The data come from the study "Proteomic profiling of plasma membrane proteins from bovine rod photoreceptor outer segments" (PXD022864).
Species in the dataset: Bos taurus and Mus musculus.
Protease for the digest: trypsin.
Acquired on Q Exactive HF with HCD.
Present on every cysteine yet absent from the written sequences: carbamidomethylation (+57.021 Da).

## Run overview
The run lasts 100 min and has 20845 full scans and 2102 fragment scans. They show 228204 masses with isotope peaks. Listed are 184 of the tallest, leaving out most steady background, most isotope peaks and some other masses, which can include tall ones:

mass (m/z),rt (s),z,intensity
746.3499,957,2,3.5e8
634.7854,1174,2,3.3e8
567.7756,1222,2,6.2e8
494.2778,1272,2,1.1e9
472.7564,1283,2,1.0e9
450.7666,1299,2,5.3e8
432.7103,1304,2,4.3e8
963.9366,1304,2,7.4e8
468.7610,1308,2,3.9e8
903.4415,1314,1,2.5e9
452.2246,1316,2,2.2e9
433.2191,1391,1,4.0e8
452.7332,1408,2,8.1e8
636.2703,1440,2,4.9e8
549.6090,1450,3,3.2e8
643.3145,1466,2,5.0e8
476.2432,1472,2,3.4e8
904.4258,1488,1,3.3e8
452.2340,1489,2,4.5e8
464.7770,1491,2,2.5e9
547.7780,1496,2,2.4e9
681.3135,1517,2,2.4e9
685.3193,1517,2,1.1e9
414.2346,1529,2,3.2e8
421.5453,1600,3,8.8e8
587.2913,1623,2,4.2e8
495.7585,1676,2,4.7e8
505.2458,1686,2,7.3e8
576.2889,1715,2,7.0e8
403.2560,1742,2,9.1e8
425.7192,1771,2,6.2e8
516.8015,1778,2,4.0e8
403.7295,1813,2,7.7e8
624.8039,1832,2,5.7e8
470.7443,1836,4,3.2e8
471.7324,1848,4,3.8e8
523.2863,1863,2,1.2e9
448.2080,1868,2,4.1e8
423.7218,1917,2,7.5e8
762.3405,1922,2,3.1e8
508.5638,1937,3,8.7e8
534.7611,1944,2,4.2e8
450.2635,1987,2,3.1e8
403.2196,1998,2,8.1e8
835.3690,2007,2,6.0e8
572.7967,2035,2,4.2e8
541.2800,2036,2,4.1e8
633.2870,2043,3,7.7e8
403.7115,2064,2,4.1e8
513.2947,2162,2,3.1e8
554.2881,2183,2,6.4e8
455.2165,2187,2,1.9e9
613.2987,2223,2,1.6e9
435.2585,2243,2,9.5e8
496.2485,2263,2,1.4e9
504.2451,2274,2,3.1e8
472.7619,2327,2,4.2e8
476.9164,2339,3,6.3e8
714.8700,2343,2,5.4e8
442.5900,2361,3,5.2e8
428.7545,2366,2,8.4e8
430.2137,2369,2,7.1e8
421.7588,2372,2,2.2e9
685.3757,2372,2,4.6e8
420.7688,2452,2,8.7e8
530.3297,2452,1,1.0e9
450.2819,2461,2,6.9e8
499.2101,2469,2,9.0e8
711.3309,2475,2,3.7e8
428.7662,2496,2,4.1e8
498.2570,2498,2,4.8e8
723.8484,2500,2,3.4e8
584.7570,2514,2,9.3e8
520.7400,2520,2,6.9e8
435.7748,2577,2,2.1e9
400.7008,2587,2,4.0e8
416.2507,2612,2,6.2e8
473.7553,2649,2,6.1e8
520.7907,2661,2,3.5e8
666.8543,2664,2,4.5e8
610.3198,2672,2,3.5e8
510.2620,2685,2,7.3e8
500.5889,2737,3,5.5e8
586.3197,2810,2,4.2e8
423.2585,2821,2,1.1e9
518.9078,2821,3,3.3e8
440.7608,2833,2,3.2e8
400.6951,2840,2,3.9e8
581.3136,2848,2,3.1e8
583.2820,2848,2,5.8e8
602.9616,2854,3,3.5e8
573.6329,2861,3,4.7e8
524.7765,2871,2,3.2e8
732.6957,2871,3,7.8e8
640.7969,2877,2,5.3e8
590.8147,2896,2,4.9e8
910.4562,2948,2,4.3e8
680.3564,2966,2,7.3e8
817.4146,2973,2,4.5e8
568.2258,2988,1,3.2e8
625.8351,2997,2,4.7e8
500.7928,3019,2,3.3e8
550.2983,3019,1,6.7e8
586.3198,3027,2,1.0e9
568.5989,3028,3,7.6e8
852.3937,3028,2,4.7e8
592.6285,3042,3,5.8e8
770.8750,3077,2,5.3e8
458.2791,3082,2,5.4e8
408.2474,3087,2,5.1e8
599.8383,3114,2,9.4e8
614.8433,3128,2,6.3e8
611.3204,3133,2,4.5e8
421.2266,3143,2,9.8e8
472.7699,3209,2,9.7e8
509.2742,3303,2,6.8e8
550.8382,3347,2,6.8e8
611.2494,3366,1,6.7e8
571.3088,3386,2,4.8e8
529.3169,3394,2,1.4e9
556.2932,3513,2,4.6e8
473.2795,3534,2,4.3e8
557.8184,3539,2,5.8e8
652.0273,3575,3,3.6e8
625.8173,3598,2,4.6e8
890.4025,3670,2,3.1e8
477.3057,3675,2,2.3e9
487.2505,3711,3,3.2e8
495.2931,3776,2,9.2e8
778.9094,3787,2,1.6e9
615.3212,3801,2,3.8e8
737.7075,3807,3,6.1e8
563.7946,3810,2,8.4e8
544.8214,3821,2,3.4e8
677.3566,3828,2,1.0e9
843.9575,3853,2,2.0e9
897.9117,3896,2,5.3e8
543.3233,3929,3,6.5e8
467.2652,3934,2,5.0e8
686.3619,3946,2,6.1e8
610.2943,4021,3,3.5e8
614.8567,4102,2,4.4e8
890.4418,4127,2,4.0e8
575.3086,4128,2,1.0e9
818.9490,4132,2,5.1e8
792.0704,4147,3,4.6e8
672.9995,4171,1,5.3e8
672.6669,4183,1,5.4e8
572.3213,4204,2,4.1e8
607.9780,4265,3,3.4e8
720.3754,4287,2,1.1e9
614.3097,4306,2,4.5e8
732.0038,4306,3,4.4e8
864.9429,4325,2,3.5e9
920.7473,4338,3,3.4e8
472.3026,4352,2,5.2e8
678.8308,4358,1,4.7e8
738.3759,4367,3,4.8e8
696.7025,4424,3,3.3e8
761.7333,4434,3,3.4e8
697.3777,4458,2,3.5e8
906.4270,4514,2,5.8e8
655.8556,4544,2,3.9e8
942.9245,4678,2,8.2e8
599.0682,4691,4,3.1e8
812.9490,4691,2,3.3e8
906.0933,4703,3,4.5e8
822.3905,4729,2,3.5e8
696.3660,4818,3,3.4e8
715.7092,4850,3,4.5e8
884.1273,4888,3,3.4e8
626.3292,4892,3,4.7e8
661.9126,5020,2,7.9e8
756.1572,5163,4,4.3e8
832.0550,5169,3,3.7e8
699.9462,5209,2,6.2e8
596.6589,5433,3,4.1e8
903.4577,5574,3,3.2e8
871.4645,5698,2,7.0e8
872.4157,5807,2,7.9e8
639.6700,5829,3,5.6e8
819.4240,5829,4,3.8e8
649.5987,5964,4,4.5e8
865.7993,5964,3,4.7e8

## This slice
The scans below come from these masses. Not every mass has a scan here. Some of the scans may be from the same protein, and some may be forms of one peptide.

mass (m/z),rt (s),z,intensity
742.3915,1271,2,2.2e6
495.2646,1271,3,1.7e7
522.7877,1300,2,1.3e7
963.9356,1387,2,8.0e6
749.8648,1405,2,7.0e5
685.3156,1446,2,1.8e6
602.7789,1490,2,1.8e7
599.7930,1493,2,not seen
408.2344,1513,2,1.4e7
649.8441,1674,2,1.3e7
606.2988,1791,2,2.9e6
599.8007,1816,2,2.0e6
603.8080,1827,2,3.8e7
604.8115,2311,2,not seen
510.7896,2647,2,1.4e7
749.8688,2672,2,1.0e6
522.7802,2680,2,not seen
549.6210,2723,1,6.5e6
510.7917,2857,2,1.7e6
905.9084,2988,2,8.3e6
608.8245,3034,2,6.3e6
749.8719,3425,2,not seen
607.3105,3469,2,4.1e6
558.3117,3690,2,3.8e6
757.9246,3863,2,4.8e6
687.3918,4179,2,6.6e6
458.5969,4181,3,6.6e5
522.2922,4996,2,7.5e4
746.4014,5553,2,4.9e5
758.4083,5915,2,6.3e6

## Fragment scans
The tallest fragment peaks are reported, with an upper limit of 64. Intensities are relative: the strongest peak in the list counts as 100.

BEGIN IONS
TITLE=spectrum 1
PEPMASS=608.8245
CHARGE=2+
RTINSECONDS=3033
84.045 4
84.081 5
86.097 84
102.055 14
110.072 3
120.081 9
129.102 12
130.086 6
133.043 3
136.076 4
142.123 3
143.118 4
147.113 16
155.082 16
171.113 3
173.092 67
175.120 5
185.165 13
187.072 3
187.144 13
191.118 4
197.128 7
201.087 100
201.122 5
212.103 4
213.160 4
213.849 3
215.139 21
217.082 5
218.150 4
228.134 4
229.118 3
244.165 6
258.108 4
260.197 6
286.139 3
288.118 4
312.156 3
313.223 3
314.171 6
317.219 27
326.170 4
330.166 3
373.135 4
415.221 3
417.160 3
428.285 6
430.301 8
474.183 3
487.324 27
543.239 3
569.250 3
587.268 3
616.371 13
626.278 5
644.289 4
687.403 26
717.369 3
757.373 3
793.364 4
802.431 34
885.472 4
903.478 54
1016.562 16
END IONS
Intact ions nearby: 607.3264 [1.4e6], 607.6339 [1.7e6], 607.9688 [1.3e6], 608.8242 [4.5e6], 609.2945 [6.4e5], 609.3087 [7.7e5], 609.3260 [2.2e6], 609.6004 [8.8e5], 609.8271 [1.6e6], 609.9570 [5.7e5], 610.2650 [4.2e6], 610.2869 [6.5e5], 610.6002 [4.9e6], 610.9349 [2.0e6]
Call: AEITDAEGLGLK
Confidence: high, 99%
Protein: Dynactin subunit 1 (Dctn1, O08788)
Peak identities:
ion	m/z
imm E-H2O	84.045
imm K-NH3	84.081
imm L/I	86.097
imm E	102.055
y1-H2O	129.102
y1-NH3	130.086
internal GL-CO	143.118
y1	147.113
internal GL	171.113
a2	173.092
internal DA	187.072
internal IT-CO	187.144
internal IT-H2O	197.128
b2	201.087
internal IT	215.139
internal TD	217.082
internal GLG	228.134
internal AEG	258.108
y2	260.197
internal TDA	288.118
internal ITD-H2O	312.156
b3	314.171
y3	317.219
internal ITD	330.166
internal DAEG	373.135
b4	415.221
internal TDAE	417.160
y4	430.301
y5	487.324
y6	616.371
y7	687.403
y8	802.431
y9-H2O	885.472
y9	903.478
y10	1016.562

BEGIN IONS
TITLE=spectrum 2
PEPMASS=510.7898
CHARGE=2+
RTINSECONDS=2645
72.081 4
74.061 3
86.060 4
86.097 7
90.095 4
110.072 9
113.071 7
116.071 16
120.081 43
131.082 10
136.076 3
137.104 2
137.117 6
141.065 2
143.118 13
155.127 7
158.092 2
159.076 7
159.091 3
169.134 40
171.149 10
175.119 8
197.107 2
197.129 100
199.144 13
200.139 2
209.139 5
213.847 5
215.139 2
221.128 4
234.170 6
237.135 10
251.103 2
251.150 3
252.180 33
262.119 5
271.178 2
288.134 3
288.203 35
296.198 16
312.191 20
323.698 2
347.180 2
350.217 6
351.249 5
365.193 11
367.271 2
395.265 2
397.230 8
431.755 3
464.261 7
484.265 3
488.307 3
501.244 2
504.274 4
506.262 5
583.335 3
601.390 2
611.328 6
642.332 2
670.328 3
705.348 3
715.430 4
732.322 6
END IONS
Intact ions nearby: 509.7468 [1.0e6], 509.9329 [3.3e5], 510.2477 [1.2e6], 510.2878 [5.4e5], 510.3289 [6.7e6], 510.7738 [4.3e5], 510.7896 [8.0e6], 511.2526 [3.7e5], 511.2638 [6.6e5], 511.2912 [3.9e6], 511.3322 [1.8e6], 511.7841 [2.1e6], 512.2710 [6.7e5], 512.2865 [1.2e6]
Call: GTFNIHVPK[+8.0142]
Confidence: high, 99%
Protein: Embigin (Emb, P21995)
Peak identities:
ion	m/z
imm V	72.081
imm T	74.061
imm L/I	86.097
imm H	110.072
imm F	120.081
a2	131.082
y1-H2O	137.117
b2-H2O	141.065
y1	155.127
b2	159.076
y2-H2O	234.170
y2	252.180
b3-H2O	288.134
internal IHV	350.217
y3	351.249
internal NIH	365.193
y7++	431.755
internal NIHV	464.261
y4	488.307
y5	601.390
a6	642.332
b6	670.328
y6	715.430

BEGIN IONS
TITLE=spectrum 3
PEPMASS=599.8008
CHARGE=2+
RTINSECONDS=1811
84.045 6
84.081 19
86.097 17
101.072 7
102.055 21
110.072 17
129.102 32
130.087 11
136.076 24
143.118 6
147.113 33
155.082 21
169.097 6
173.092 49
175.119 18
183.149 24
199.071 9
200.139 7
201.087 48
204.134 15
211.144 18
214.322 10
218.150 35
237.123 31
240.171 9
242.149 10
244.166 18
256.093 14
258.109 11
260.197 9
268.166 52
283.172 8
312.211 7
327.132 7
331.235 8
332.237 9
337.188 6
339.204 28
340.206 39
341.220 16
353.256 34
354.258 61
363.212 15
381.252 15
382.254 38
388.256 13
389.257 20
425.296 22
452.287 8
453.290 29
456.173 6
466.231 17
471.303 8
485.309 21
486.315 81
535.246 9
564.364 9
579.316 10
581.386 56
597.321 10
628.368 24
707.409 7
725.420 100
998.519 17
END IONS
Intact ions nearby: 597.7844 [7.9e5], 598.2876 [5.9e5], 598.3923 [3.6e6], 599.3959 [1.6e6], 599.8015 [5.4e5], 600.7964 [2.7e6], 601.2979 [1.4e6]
Call: AEGSEPPAAELK
Confidence: high, 98%
Protein: Transmembrane protein 237 (Tmem237, Q3V0J1)
Peak identities:
ion	m/z
imm E-H2O	84.045
imm K-NH3	84.081
imm L/I	86.097
imm E	102.055
y1-H2O	129.102
y1-NH3	130.087
y1	147.113
a2	173.092
b2	201.087
b3	258.109
y2	260.197
b4-H2O	327.132
internal PPAA	337.188
y7++	363.212
b5-H2O	456.173
internal PPAAE	466.231
internal PPAAEL	579.316
y6	628.368
y7-H2O	707.409
y7	725.420
y10	998.519

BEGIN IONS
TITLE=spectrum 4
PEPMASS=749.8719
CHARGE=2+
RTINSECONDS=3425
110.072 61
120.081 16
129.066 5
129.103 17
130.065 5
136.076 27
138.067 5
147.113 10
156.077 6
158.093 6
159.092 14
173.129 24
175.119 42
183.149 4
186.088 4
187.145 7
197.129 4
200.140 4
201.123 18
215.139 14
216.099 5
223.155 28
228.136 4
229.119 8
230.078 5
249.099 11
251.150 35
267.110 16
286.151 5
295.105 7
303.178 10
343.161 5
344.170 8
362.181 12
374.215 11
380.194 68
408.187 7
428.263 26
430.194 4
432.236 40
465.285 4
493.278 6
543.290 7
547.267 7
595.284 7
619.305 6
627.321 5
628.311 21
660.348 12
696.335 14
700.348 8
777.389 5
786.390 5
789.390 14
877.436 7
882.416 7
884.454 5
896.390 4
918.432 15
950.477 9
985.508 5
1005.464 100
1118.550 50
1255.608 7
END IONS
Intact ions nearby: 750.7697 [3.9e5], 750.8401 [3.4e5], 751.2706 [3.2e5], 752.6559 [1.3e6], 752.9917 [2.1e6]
Call: IEHLSEELDAWR as its M+1 isotope
Confidence: high, 99%
Protein: WD repeat domain 17 (Wdr17, E9Q271)
Peak identities:
ion	m/z
imm H	110.072
y1-NH3	158.093
imm W	159.092
internal LS-CO	173.129
y1	175.119
internal LS	201.123
a2	215.139
internal HL-CO	223.155
internal LD	229.119
internal EH-H2O	249.099
internal HL	251.150
internal EH	267.110
y2-NH3	344.170
b3-H2O	362.181
b3	380.194
y3	432.236
a4	465.285
b4	493.278
y4	547.267
y10-H2O++	619.305
y10++	628.311
y5	660.348
y6	789.390
y7	918.432
y8	1005.464
y9	1118.550
y10	1255.608

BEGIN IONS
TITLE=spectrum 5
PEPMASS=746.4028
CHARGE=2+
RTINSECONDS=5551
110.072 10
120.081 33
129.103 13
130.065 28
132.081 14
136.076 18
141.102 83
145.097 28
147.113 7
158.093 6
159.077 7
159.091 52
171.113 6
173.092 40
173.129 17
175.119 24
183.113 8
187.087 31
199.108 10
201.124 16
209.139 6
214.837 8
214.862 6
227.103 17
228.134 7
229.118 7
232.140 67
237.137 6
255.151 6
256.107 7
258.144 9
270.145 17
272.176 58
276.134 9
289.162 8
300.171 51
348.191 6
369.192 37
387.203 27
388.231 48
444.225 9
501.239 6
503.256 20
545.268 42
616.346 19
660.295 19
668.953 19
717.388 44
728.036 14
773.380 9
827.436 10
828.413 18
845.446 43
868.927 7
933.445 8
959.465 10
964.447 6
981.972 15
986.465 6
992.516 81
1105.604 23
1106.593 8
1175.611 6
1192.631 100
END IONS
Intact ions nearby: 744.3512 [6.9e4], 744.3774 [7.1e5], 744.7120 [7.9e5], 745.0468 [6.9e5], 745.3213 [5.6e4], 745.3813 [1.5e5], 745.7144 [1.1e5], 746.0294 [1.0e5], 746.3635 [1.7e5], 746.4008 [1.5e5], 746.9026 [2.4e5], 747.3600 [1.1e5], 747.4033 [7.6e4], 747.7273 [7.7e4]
Call: LWSLFQTLDVNR
Confidence: high, 99%
Protein: Isoform 2 of Mitochondrial adenyl nucleotide antiporter SLC25A25 (Slc25a25, A2ASZ8-2) (or a close relative)
Peak identities:
ion	m/z
imm F	120.081
y1-NH3	158.093
imm W	159.091
internal SL-CO	173.129
y1	175.119
internal SL-H2O	183.113
internal SL	201.124
internal LD	229.118
a2	272.176
internal FQ	276.134
y2	289.162
b2	300.171
internal SLF	348.191
b3-H2O	369.192
b3	387.203
y3	388.231
y4	503.256
y5	616.346
y6	717.388
y7-H2O	827.436
y7-NH3	828.413
y7	845.446
y8	992.516
y9	1105.604
y10-NH3	1175.611
y10	1192.631

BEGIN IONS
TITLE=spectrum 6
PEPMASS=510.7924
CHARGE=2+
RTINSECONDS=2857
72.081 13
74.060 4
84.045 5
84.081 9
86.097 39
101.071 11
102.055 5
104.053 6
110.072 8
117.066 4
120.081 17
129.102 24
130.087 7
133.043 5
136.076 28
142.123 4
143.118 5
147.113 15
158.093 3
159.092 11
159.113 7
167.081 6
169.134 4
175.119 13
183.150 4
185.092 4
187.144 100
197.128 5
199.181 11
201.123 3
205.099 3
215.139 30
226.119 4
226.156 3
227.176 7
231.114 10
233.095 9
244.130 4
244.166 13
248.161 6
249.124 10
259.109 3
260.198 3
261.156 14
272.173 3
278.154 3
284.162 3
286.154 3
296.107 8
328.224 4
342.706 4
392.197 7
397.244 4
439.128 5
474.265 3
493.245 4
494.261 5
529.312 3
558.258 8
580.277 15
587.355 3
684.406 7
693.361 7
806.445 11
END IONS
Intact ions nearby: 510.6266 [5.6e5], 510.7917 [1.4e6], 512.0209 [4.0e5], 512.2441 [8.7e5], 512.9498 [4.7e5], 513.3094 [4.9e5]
Call: TILISTMNK
Confidence: high, 99%
Protein: Dynactin subunit 1 (Dctn1, O08788)
Peak identities:
ion	m/z
a1	74.060
imm K-NH3	84.081
imm L/I	86.097
imm M	104.053
y1-H2O	129.102
y1-NH3	130.087
y1	147.113
a2	187.144
b2-H2O	197.128
internal IL-CO	199.181
internal IS	201.123
internal TM-CO	205.099
b2	215.139
internal IL	227.176
internal TM	233.095
y2-NH3	244.130
y2	261.156
b3	328.224
y3	392.197
y4	493.245
y5	580.277
y6	693.361
y7	806.445

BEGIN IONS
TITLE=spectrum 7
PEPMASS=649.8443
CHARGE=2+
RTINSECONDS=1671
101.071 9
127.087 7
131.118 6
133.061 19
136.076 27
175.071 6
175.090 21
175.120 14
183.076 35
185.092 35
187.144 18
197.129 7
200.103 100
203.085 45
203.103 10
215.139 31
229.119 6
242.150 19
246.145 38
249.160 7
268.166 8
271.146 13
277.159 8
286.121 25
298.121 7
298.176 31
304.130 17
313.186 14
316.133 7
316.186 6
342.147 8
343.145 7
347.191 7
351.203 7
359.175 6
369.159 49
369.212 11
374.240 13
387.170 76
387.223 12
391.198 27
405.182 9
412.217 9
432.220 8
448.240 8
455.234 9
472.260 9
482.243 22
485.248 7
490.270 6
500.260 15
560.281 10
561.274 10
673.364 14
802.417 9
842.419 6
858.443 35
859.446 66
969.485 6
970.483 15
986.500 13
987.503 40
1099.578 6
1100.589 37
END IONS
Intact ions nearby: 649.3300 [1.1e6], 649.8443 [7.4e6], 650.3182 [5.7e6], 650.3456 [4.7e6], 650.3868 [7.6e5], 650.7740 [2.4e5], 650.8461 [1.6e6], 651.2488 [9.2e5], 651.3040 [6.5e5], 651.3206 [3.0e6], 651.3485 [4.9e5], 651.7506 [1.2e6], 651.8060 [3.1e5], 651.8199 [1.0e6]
Call: AQLQGQLQQER
Confidence: high, 99%
Protein: Rootletin (Crocc, Q8CJ40)
Peak identities:
ion	m/z
imm Q	101.071
y1	175.120
b2-NH3	183.076
b2	200.103
b3	313.186
y3	432.220
y4	560.281
y5	673.364
y7	858.443
y8-NH3	969.485
y8	986.500
y9	1099.578

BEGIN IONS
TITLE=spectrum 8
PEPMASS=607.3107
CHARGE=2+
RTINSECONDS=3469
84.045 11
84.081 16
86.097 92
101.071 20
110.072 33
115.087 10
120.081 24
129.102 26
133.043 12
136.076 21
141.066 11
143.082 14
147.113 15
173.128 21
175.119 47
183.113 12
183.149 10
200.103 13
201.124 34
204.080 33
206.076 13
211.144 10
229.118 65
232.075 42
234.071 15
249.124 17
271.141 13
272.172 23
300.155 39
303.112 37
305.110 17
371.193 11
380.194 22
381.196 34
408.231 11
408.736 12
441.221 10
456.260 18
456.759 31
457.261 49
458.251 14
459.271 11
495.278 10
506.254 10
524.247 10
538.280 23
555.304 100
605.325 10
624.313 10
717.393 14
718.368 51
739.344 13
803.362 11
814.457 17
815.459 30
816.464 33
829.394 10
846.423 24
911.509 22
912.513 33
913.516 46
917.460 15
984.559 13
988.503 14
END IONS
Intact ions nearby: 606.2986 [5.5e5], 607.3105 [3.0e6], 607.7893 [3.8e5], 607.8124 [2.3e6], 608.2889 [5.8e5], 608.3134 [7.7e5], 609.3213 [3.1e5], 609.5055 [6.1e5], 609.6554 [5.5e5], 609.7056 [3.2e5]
Call: CAAPPLVGWSR
Confidence: high, 99%
Protein: Rhodopsin (Rho, P15409)
Peak identities:
ion	m/z
imm L/I	86.097
a1	133.043
y1	175.119
a2	204.080
b2	232.075
b3	303.112
y8++	456.260
y7	814.457
y8	911.509

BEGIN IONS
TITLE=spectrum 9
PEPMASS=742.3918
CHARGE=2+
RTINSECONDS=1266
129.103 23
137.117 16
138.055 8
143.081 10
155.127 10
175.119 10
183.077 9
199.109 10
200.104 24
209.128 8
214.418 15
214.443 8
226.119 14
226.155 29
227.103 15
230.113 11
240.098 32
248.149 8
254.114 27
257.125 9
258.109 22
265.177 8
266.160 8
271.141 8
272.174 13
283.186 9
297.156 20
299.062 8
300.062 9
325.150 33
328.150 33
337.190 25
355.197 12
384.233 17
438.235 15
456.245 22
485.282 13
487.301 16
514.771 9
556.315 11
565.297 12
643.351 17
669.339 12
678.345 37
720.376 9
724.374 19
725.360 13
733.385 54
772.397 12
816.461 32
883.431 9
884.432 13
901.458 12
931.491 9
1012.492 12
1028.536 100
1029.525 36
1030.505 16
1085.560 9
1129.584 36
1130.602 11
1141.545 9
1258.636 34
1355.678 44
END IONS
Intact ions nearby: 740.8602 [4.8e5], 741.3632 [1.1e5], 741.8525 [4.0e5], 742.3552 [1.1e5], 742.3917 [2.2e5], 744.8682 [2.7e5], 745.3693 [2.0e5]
Call: KPETPDSLESKPR
Confidence: high, 99%
Protein: Tubby-related protein 1 (Tulp1, Q9Z273)
Peak identities:
ion	m/z
y1	175.119
internal TP	199.109
b2-NH3	209.128
b2	226.155
internal PE	227.103
y2	272.174
internal PET	328.150
b3-H2O	337.190
b3	355.197
b4-H2O	438.235
b4	456.245
y4	487.301
y9++	514.771
y10++	565.297
y12-H2O++	669.339
y12++	678.345
parent-H2O++	733.385
y7	816.461
y8	931.491
y9	1028.536
y10	1129.584
y11	1258.636
y12	1355.678

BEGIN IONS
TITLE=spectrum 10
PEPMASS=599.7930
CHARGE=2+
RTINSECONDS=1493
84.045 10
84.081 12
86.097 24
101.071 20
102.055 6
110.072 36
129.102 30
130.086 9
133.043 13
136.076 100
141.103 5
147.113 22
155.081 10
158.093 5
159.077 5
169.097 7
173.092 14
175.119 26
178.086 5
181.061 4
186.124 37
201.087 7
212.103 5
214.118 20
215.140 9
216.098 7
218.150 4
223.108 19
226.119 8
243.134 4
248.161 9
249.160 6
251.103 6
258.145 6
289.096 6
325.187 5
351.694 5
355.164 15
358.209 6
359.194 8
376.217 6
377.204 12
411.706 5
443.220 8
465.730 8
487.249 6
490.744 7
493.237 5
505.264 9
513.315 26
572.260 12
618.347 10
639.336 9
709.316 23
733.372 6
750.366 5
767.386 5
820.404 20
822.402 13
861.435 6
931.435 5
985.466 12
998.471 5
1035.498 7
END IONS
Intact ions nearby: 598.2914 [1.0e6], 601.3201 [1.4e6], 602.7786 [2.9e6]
Call: NVYLHEMHR
Confidence: high, 99%
Protein: Microtubule-associated protein 9 (Map9, Q3TRR0)
Peak identities:
ion	m/z
imm E-H2O	84.045
imm L/I	86.097
imm E	102.055
imm H	110.072
imm Y	136.076
y1-NH3	158.093
y1	175.119
a2	186.124
b2	214.118
y5++	355.164
y6++	411.706
y3	443.220
y7++	493.237
y4	572.260
y5	709.316
y6	822.402
y7	985.466

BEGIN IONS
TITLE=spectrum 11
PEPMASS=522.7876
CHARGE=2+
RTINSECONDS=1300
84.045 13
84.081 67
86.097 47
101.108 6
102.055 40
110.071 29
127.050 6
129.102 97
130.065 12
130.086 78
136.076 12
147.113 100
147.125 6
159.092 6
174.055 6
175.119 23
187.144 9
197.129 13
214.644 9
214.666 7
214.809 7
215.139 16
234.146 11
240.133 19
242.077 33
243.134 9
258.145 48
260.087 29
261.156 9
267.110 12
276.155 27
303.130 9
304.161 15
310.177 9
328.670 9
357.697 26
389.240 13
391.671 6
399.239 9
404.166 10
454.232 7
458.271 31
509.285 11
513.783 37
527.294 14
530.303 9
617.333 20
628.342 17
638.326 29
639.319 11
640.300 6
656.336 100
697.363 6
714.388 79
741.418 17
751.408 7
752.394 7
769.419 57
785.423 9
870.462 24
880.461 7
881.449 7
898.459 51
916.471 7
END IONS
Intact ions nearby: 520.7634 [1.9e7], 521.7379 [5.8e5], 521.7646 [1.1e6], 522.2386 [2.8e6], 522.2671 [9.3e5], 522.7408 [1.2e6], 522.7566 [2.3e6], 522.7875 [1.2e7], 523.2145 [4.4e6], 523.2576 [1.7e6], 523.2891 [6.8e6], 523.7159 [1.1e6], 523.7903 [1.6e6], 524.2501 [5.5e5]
Call: ELRQELEK
Confidence: high, 99%
Protein: Rootletin (Crocc, Q8CJ40)
Peak identities:
ion	m/z
imm E-H2O	84.045
imm K-NH3	84.081
imm L/I	86.097
imm K	101.108
a1	102.055
y1-H2O	129.102
y1-NH3	130.086
y1	147.113
a2	215.139
b2	243.134
y2-H2O	258.145
y2	276.155
b5++	328.670
y3	389.240
b3	399.239
y7++	458.271
b4-H2O	509.285
parent-H2O++	513.783
b4	527.294
a5	628.342
b5-H2O	638.326
b5-NH3	639.319
b5	656.336
b6-H2O	751.408
b6-NH3	752.394
b6	769.419
y6-NH3	785.423
a7	870.462
b7-H2O	880.461
b7-NH3	881.449
b7	898.459

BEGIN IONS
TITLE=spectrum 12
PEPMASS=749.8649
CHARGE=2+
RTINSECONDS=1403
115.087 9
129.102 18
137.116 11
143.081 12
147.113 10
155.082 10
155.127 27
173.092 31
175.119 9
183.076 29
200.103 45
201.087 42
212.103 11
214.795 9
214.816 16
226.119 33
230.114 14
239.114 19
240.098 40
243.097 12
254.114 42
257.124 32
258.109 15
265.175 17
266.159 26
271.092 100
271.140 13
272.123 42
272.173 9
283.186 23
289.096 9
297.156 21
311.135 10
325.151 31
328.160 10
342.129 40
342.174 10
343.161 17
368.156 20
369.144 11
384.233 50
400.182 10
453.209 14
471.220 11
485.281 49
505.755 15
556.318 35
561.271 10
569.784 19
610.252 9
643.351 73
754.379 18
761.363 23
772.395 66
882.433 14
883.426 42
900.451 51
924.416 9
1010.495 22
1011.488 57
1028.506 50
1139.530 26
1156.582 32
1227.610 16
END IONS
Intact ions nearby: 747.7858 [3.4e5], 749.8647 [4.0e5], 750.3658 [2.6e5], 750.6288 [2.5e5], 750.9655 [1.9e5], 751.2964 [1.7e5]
Call: EAAAQQQESATTQK[+8.0142]
Confidence: high, 99%
Protein: Rhodopsin (Rho, P15409)
Peak identities:
ion	m/z
internal AA-CO	115.087
y1-H2O	137.116
internal AA	143.081
y1	155.127
a2	173.092
b2-H2O	183.076
internal AQ	200.103
b2	201.087
internal TQ-H2O	212.103
internal TQ	230.114
internal QE-H2O	240.098
b3-H2O	254.114
internal QQ	257.124
internal QE	258.109
y2-H2O	265.175
y2-NH3	266.159
internal AAQ	271.140
b3	272.123
y2	283.186
b4-H2O	325.151
internal AQQ	328.160
b4	343.161
y3	384.233
b5-H2O	453.209
b5	471.220
y4	485.281
y9-H2O++	505.755
y5	556.318
y10-H2O++	569.784
y6	643.351
y7-H2O	754.379
y7	772.395
y8-H2O	882.433
y8-NH3	883.426
y8	900.451
y9-H2O	1010.495
y9-NH3	1011.488
y9	1028.506
y11	1227.610

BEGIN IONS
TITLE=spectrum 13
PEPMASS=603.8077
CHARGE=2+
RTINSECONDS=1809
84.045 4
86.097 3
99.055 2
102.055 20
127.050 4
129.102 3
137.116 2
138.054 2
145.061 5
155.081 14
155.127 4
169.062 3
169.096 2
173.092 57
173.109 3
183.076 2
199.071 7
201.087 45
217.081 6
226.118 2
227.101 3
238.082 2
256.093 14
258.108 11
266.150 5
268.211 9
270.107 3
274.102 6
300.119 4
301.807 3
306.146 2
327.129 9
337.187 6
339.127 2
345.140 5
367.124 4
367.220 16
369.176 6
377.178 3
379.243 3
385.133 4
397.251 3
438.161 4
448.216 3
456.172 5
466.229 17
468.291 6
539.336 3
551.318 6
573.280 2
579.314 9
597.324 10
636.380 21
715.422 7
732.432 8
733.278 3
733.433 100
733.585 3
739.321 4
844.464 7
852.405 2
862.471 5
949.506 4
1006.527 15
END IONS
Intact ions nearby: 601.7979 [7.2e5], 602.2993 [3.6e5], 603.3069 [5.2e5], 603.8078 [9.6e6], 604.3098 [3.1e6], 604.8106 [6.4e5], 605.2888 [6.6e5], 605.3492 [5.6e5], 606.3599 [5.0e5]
Compared with scan 3, the neutral mass is about 8.01 Da heavier. Recurring here: scan 3's b2 and b3. Moved by the same mass, divided by the ion's charge: that scan's y1 to 155.127, y2 to 268.211, y6 to 636.380, y7 to 733.433, y7++ to 367.220.
Call: AEGSEPPAAELK[+8.0142]
Confidence: high, 99%
Protein: Transmembrane protein 237 (Tmem237, Q3V0J1)
Peak identities:
ion	m/z
imm E-H2O	84.045
imm L/I	86.097
imm E	102.055
internal GS-H2O	127.050
y1-H2O	137.116
internal GS	145.061
y1	155.127
internal PA	169.096
a2	173.092
b2-H2O	183.076
internal SE-H2O	199.071
b2	201.087
internal SE	217.081
internal EP	227.101
internal EGS-H2O	256.093
b3	258.108
internal PPA	266.150
y2	268.211
internal EGS	274.102
b4-H2O	327.129
internal PPAA	337.187
b4	345.140
y7++	367.220
internal PAAE	369.176
y3-H2O	379.243
y3	397.251
b5-H2O	456.172
internal PPAAE	466.229
y4	468.291
internal PPAAEL	579.314
y6	636.380
y7-H2O	715.422
y7	733.433
b8	739.321
y8-H2O	844.464
y8	862.471
y9	949.506
y10	1006.527

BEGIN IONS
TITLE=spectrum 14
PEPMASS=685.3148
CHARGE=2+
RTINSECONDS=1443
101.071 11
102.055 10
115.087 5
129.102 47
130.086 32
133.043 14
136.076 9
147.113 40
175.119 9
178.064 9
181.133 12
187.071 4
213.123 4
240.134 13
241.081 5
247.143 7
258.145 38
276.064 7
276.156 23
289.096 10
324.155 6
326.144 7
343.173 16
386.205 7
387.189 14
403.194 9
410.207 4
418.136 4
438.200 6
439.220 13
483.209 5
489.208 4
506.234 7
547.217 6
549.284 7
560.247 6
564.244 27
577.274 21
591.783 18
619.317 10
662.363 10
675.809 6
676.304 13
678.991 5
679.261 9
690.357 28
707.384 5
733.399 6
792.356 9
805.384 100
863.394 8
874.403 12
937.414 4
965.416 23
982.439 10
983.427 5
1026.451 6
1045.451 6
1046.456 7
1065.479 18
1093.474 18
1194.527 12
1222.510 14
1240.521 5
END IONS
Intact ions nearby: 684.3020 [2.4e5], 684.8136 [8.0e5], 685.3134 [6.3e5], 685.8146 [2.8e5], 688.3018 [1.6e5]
Call: ADRYALDCQEK as its M+1 isotope
Confidence: high, 99%
Protein: Regulator of G-protein signaling 9 (Rgs9, O54828)
Peak identities:
ion	m/z
imm Q	101.071
imm E	102.055
y1-H2O	129.102
y1-NH3	130.086
imm C(cam)	133.043
imm Y	136.076
y1	147.113
b2	187.071
y2-H2O	258.145
internal DC	276.064
y2	276.156
internal CQ	289.096
b3-NH3	326.144
b3	343.173
y3-H2O	386.205
y3-NH3	387.189
b7++	403.194
internal CQE	418.136
b8++	483.209
b4-NH3	489.208
b4	506.234
y4-NH3	547.217
b5-NH3	560.247
y4	564.244
b5	577.274
y9++	591.783
a6	662.363
parent-H2O++	675.809
parent-NH3++	676.304
b6	690.357
y6	792.356
b7	805.384
y7	863.394
a8	937.414
b8	965.416
y8	1026.451
a9	1065.479
b9	1093.474
a10	1194.527
b10	1222.510

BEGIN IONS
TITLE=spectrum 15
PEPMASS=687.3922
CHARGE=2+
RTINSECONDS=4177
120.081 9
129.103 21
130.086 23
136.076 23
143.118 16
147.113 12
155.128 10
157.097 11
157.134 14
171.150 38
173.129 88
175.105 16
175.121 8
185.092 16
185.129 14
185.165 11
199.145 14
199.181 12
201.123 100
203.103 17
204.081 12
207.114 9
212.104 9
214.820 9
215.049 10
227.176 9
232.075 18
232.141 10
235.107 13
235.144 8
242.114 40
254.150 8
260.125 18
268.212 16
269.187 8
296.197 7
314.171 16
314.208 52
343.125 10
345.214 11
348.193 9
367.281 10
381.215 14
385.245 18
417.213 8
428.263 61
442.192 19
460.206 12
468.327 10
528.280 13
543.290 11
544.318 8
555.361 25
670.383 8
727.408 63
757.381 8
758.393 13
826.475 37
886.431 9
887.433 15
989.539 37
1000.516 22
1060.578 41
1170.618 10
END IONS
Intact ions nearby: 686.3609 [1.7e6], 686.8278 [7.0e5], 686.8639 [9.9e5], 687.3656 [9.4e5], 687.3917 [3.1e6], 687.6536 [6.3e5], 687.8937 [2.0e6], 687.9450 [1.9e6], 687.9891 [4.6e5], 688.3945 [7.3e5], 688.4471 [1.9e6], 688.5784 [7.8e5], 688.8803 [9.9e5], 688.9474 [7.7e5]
Call: SLIAYVGDSTVLK[+8.0142]
Confidence: high, 99%
Protein: Embigin (Emb, P21995)
Peak identities:
ion	m/z
internal VG-CO	129.103
imm Y	136.076
y1	155.128
internal VG	157.097
internal IA-CO	157.134
a2	173.129
internal IA	185.129
internal LI-CO	199.181
b2	201.123
internal AY-CO	207.114
internal LI	227.176
internal AY	235.107
y2	268.212
b3-H2O	296.197
b3	314.208
internal IAY	348.193
y3	367.281
b4	385.245
y4	468.327
y5	555.361
y6	670.383
y7	727.408
y8	826.475
y9	989.539
y10	1060.578

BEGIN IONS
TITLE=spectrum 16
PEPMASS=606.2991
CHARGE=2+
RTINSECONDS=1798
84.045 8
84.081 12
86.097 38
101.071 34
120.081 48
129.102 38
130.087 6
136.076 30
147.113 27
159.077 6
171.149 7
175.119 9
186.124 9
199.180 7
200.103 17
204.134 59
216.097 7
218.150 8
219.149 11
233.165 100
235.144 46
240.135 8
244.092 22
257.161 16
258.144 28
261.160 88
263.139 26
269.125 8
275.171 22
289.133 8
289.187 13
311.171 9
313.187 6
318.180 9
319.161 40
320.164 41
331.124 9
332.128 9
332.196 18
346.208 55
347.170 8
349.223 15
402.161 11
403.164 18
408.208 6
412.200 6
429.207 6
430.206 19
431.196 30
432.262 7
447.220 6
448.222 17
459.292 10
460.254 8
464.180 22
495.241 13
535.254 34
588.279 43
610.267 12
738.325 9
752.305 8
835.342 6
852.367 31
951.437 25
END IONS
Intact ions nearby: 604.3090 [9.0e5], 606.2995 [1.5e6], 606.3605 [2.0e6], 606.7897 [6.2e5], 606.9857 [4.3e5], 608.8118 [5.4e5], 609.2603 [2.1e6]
Call: LFVNQDSSSSK
Confidence: high, 99%
Protein: Meckelin (Tmem67, Q8BR76)
Peak identities:
ion	m/z
imm Q-NH3	84.045
imm K-NH3	84.081
imm L/I	86.097
imm Q	101.071
imm F	120.081
y1-H2O	129.102
y1-NH3	130.087
y1	147.113
a2	233.165
b2	261.160
internal QDS	331.124
y4	408.208
y5	495.241
y6	610.267
y7	738.325
y8-NH3	835.342
y8	852.367
y9	951.437

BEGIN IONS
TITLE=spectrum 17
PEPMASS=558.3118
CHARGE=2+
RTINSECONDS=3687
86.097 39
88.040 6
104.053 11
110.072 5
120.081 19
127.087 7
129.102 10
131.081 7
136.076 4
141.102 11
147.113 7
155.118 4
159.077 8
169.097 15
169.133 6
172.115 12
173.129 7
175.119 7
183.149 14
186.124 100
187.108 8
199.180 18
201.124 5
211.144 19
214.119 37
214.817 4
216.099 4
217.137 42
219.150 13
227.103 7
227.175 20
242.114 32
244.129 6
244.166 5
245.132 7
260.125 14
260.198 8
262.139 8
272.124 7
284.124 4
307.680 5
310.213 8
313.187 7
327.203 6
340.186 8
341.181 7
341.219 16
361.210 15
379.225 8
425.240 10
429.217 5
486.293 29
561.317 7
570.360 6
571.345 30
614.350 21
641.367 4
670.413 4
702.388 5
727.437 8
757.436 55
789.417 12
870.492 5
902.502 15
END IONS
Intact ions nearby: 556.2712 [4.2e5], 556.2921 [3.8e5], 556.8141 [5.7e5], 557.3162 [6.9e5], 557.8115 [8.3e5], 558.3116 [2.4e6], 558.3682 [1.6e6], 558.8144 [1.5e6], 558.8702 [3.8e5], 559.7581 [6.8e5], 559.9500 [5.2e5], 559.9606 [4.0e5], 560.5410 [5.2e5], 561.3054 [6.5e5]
Call: SATVPVSIWR
Confidence: fairly high, 95%
Protein: Meckelin (Tmem67, Q8BR76)
Peak identities:
ion	m/z
imm L/I	86.097
a2	131.081
b2	159.077
y1	175.119
b3-H2O	242.114
b3	260.125
b4-H2O	341.181
y6++	379.225
y4	561.317
y6	757.436

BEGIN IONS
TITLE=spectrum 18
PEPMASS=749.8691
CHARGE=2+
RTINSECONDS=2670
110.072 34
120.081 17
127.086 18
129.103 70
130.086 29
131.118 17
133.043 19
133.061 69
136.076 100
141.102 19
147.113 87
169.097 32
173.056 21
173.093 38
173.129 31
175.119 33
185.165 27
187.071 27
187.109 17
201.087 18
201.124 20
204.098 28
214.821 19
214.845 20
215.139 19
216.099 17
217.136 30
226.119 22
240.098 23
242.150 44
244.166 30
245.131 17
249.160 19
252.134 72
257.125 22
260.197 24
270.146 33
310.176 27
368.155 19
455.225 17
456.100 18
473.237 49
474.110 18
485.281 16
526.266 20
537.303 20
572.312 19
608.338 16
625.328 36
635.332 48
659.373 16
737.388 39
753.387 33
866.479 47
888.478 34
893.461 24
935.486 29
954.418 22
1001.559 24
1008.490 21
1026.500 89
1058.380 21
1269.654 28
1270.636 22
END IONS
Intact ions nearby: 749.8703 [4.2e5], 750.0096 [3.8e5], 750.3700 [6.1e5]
Call: SISTHVQLCPATAN
Confidence: high, 99%
Protein: Oxygen-regulated protein 1 (Rp1, P56716)
Peak identities:
ion	m/z
imm H	110.072
imm C(cam)	133.043
y1	133.061
a2	173.129
y2-NH3	187.071
b2	201.124
y2	204.098
b3-H2O	270.146
y5-H2O	455.225
y5	473.237
b5	526.266
b6	625.328
b7	753.387
b8	866.479
b9-H2O	1008.490
b9	1026.500

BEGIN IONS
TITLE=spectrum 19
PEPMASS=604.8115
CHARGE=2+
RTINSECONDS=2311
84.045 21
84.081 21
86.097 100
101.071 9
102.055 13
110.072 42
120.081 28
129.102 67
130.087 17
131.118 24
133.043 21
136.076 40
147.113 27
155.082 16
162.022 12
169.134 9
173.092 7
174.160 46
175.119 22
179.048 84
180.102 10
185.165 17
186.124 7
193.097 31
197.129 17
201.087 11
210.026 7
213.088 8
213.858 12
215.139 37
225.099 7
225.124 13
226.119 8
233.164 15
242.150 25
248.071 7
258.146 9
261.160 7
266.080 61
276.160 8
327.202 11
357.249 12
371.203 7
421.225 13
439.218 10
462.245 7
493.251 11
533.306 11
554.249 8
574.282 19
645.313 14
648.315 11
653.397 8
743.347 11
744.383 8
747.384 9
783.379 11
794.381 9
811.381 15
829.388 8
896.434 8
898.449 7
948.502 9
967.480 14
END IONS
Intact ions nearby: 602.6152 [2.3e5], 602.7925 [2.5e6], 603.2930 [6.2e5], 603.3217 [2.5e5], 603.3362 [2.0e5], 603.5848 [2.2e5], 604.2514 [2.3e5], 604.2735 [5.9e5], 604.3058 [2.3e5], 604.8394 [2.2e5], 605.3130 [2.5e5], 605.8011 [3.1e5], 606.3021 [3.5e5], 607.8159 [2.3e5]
Call: LQAGATLDYEK
Confidence: high, 99%
Protein: Cadherin-related family member 1 (Cdhr1, Q8VHP6)
Peak identities:
ion	m/z
imm E-H2O	84.045
imm K-NH3	84.081
imm L/I	86.097
imm Q	101.071
imm E	102.055
y1-H2O	129.102
y1-NH3	130.087
imm Y	136.076
y1	147.113
b2-NH3	225.124
b2	242.150
y2-H2O	258.146
y2	276.160
y3	439.218
y4	554.249
y8	896.434
y9	967.480

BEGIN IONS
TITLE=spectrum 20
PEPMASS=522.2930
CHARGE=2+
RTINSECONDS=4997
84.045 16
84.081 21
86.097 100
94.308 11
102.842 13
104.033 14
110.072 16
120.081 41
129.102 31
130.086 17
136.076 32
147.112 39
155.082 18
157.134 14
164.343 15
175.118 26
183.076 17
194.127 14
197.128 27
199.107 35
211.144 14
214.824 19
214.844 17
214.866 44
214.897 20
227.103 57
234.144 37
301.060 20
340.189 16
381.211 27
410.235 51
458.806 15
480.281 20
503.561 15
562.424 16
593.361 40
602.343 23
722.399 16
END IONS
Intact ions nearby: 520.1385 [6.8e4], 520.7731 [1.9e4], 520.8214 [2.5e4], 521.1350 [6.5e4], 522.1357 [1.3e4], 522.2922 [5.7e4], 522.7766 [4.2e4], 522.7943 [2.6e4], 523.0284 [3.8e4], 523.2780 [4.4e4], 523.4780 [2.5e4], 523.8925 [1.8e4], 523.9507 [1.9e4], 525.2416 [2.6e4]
Call: [-17.0265]-QLPEIVFSK
Confidence: high, 99%
Protein: Protein GPR107 (Gpr107, Q8BUV8)
Peak identities:
ion	m/z
a1	84.045
imm K-NH3	84.081
imm L/I	86.097
imm F	120.081
y1-H2O	129.102
y1-NH3	130.086
y1	147.112
a2	197.128
internal PE-CO	199.107
internal LP	211.144
internal PE	227.103
y2	234.144
y3	381.211
y7++	410.235
y4	480.281
y5	593.361
y6	722.399

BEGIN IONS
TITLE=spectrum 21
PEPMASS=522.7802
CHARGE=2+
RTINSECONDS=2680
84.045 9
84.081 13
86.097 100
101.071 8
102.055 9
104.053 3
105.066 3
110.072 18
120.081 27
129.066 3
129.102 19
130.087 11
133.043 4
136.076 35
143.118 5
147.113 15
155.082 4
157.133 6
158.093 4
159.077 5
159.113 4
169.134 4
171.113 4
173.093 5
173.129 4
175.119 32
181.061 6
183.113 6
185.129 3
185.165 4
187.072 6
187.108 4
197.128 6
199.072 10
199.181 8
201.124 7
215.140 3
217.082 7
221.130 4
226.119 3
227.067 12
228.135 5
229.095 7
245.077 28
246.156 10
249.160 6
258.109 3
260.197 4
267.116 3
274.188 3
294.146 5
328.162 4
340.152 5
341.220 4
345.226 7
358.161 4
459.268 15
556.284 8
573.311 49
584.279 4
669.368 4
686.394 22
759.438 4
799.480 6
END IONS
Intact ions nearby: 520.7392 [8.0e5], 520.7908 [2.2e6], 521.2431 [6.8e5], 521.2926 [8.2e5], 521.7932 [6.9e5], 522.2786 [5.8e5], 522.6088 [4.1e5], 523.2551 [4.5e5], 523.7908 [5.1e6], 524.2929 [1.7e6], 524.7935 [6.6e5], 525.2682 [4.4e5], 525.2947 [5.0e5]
Call: EDLLNNVAR as its M+1 isotope
Confidence: fairly high, 90%
Peak identities:
ion	m/z
imm E-H2O	84.045
imm L/I	86.097
a1	102.055
internal VA-CO	143.118
y1-NH3	158.093
internal VA	171.113
y1	175.119
a2	217.082
b2-H2O	227.067
internal LN	228.135
internal NN	229.095
b2	245.077
y2	246.156
internal NNV	328.162
b3-H2O	340.152
internal LLN	341.220
y3	345.226
b3	358.161
y4	459.268
y5-NH3	556.284
y5	573.311
y6-NH3	669.368
y6	686.394
y7	799.480

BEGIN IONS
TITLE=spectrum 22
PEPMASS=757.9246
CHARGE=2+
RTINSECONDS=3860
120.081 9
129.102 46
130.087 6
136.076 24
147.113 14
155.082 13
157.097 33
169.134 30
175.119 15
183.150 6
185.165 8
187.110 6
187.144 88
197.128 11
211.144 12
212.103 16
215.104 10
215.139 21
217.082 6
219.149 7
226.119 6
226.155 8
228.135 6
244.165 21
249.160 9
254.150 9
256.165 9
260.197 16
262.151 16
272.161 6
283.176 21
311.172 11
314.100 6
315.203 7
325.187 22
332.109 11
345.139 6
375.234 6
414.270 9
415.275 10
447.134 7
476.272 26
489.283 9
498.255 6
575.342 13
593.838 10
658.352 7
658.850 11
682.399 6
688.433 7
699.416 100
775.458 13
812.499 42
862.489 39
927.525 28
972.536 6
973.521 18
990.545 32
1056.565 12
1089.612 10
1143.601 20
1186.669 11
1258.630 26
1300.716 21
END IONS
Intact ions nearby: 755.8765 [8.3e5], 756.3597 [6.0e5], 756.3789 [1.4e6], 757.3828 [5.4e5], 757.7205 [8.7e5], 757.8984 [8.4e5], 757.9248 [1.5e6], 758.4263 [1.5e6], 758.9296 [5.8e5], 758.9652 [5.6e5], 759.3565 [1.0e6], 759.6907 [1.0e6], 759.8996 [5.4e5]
Call: TLGGPVQSSLVSELK
Confidence: high, 99%
Protein: Cadherin-related family member 1 (Cdhr1, Q8VHP6)
Peak identities:
ion	m/z
y1-H2O	129.102
y1-NH3	130.087
y1	147.113
a2	187.144
b2-H2O	197.128
internal GGP	212.103
b2	215.139
internal LGG	228.135
a3	244.165
b3-H2O	254.150
y2	260.197
b3	272.161
b4-H2O	311.172
internal PVQ	325.187
y4	476.272
y5	575.342
y11++	593.838
y7	775.458
y8	862.489
y9-H2O	972.536
y9-NH3	973.521
y9	990.545
y10	1089.612
y11	1186.669
y13	1300.716

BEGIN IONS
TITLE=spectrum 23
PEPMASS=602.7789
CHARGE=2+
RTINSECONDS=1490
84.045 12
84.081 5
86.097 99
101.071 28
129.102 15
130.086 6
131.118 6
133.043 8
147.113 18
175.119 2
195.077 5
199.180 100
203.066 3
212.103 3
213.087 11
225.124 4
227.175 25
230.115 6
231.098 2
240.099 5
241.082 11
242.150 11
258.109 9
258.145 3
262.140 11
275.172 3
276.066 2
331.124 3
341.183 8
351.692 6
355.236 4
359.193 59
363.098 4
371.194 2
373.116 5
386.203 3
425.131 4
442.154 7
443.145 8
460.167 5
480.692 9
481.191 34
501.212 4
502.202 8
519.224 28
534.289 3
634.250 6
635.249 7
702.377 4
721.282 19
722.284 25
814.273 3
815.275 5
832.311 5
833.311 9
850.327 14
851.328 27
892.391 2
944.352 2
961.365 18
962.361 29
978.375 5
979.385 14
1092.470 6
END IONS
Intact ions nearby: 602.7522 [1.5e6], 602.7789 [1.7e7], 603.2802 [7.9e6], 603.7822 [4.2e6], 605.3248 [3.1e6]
Call: LLQESDCPDK
Confidence: high, 99%
Protein: Oxygen-regulated protein 1 (Rp1, P56716)
Peak identities:
ion	m/z
imm E-H2O	84.045
imm K-NH3	84.081
imm L/I	86.097
imm Q	101.071
y1-H2O	129.102
y1-NH3	130.086
imm C(cam)	133.043
y1	147.113
a2	199.180
internal SD	203.066
internal PD	213.087
b2	227.175
internal QE-CO	230.115
internal QE-H2O	240.099
internal LQ	242.150
internal QE	258.109
y2	262.140
internal DC	276.066
y3-H2O	341.183
b3	355.236
y3	359.193
internal SDC	363.098
internal LQE	371.194
internal DCP	373.116
internal QESD	460.167
y8-H2O++	480.692
y4-H2O	501.212
y4-NH3	502.202
y4	519.224
y5	634.250
y6	721.282
y7-H2O	832.311
y7	850.327
y8-NH3	961.365
y8	978.375

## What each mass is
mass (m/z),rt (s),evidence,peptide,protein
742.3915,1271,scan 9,KPETPDSLESKPR,Tulp1
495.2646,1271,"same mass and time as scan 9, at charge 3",KPETPDSLESKPR,Tulp1
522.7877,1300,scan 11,ELRQELEK,Crocc
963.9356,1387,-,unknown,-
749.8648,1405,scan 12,EAAAQQQESATTQK[+8.0142],Rho
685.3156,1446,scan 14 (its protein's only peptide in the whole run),ADRYALDCQEK as its M+1 isotope,Rgs9 (rests on one peptide)
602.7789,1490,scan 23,LLQESDCPDK,Rp1
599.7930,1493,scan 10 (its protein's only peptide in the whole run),NVYLHEMHR,Map9 (rests on one peptide)
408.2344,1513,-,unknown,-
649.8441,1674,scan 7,AQLQGQLQQER,Crocc
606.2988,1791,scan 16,LFVNQDSSSSK,Tmem67
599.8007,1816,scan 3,AEGSEPPAAELK,Tmem237
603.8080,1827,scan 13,AEGSEPPAAELK[+8.0142],Tmem237
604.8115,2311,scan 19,LQAGATLDYEK,Cdhr1
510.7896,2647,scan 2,GTFNIHVPK[+8.0142],Emb
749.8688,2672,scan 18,SISTHVQLCPATAN,Rp1
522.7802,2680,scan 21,EDLLNNVAR as its M+1 isotope,-
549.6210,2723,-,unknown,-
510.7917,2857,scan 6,TILISTMNK,Dctn1
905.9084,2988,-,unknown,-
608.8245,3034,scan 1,AEITDAEGLGLK,Dctn1
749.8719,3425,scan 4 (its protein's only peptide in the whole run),IEHLSEELDAWR as its M+1 isotope,Wdr17 (rests on one peptide)
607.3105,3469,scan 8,CAAPPLVGWSR,Rho
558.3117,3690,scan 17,SATVPVSIWR,Tmem67
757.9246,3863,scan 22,TLGGPVQSSLVSELK,Cdhr1
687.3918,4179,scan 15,SLIAYVGDSTVLK[+8.0142],Emb
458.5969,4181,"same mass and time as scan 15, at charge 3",SLIAYVGDSTVLK[+8.0142],Emb
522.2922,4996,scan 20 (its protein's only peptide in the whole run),[-17.0265]-QLPEIVFSK,Gpr107 (rests on one peptide)
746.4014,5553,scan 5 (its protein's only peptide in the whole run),LWSLFQTLDVNR,Slc25a25 (or a close relative) (rests on one peptide)
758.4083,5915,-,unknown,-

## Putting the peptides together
- Scans 1 and 6: 2 peptides of Dynactin subunit 1 (Dctn1, O08788). These scans cover residues 894-902 and 933-944 of its 1281 residues.
- Scans 2 and 15: 2 peptides of Embigin (Emb, P21995). These scans cover residues 154-162 and 169-181 of its 330 residues.
- Scans 7 and 11: 2 peptides of Rootletin (Crocc, Q8CJ40). These scans cover residues 622-629 and 1015-1025 of its 2009 residues.
- Scans 8 and 12: 2 peptides of Rhodopsin (Rho, P15409). These scans cover residues 167-177 and 232-245 of its 348 residues.
- Scans 16 and 17: 2 peptides of Meckelin (Tmem67, Q8BR76). These scans cover residues 422-432 and 657-666 of its 992 residues.
- Scans 18 and 23: 2 peptides of Oxygen-regulated protein 1 (Rp1, P56716). These scans cover residues 131-144 and 698-707 of its 2095 residues.
- Scans 19 and 22: 2 peptides of Cadherin-related family member 1 (Cdhr1, Q8VHP6). These scans cover residues 193-203 and 831-845 of its 859 residues.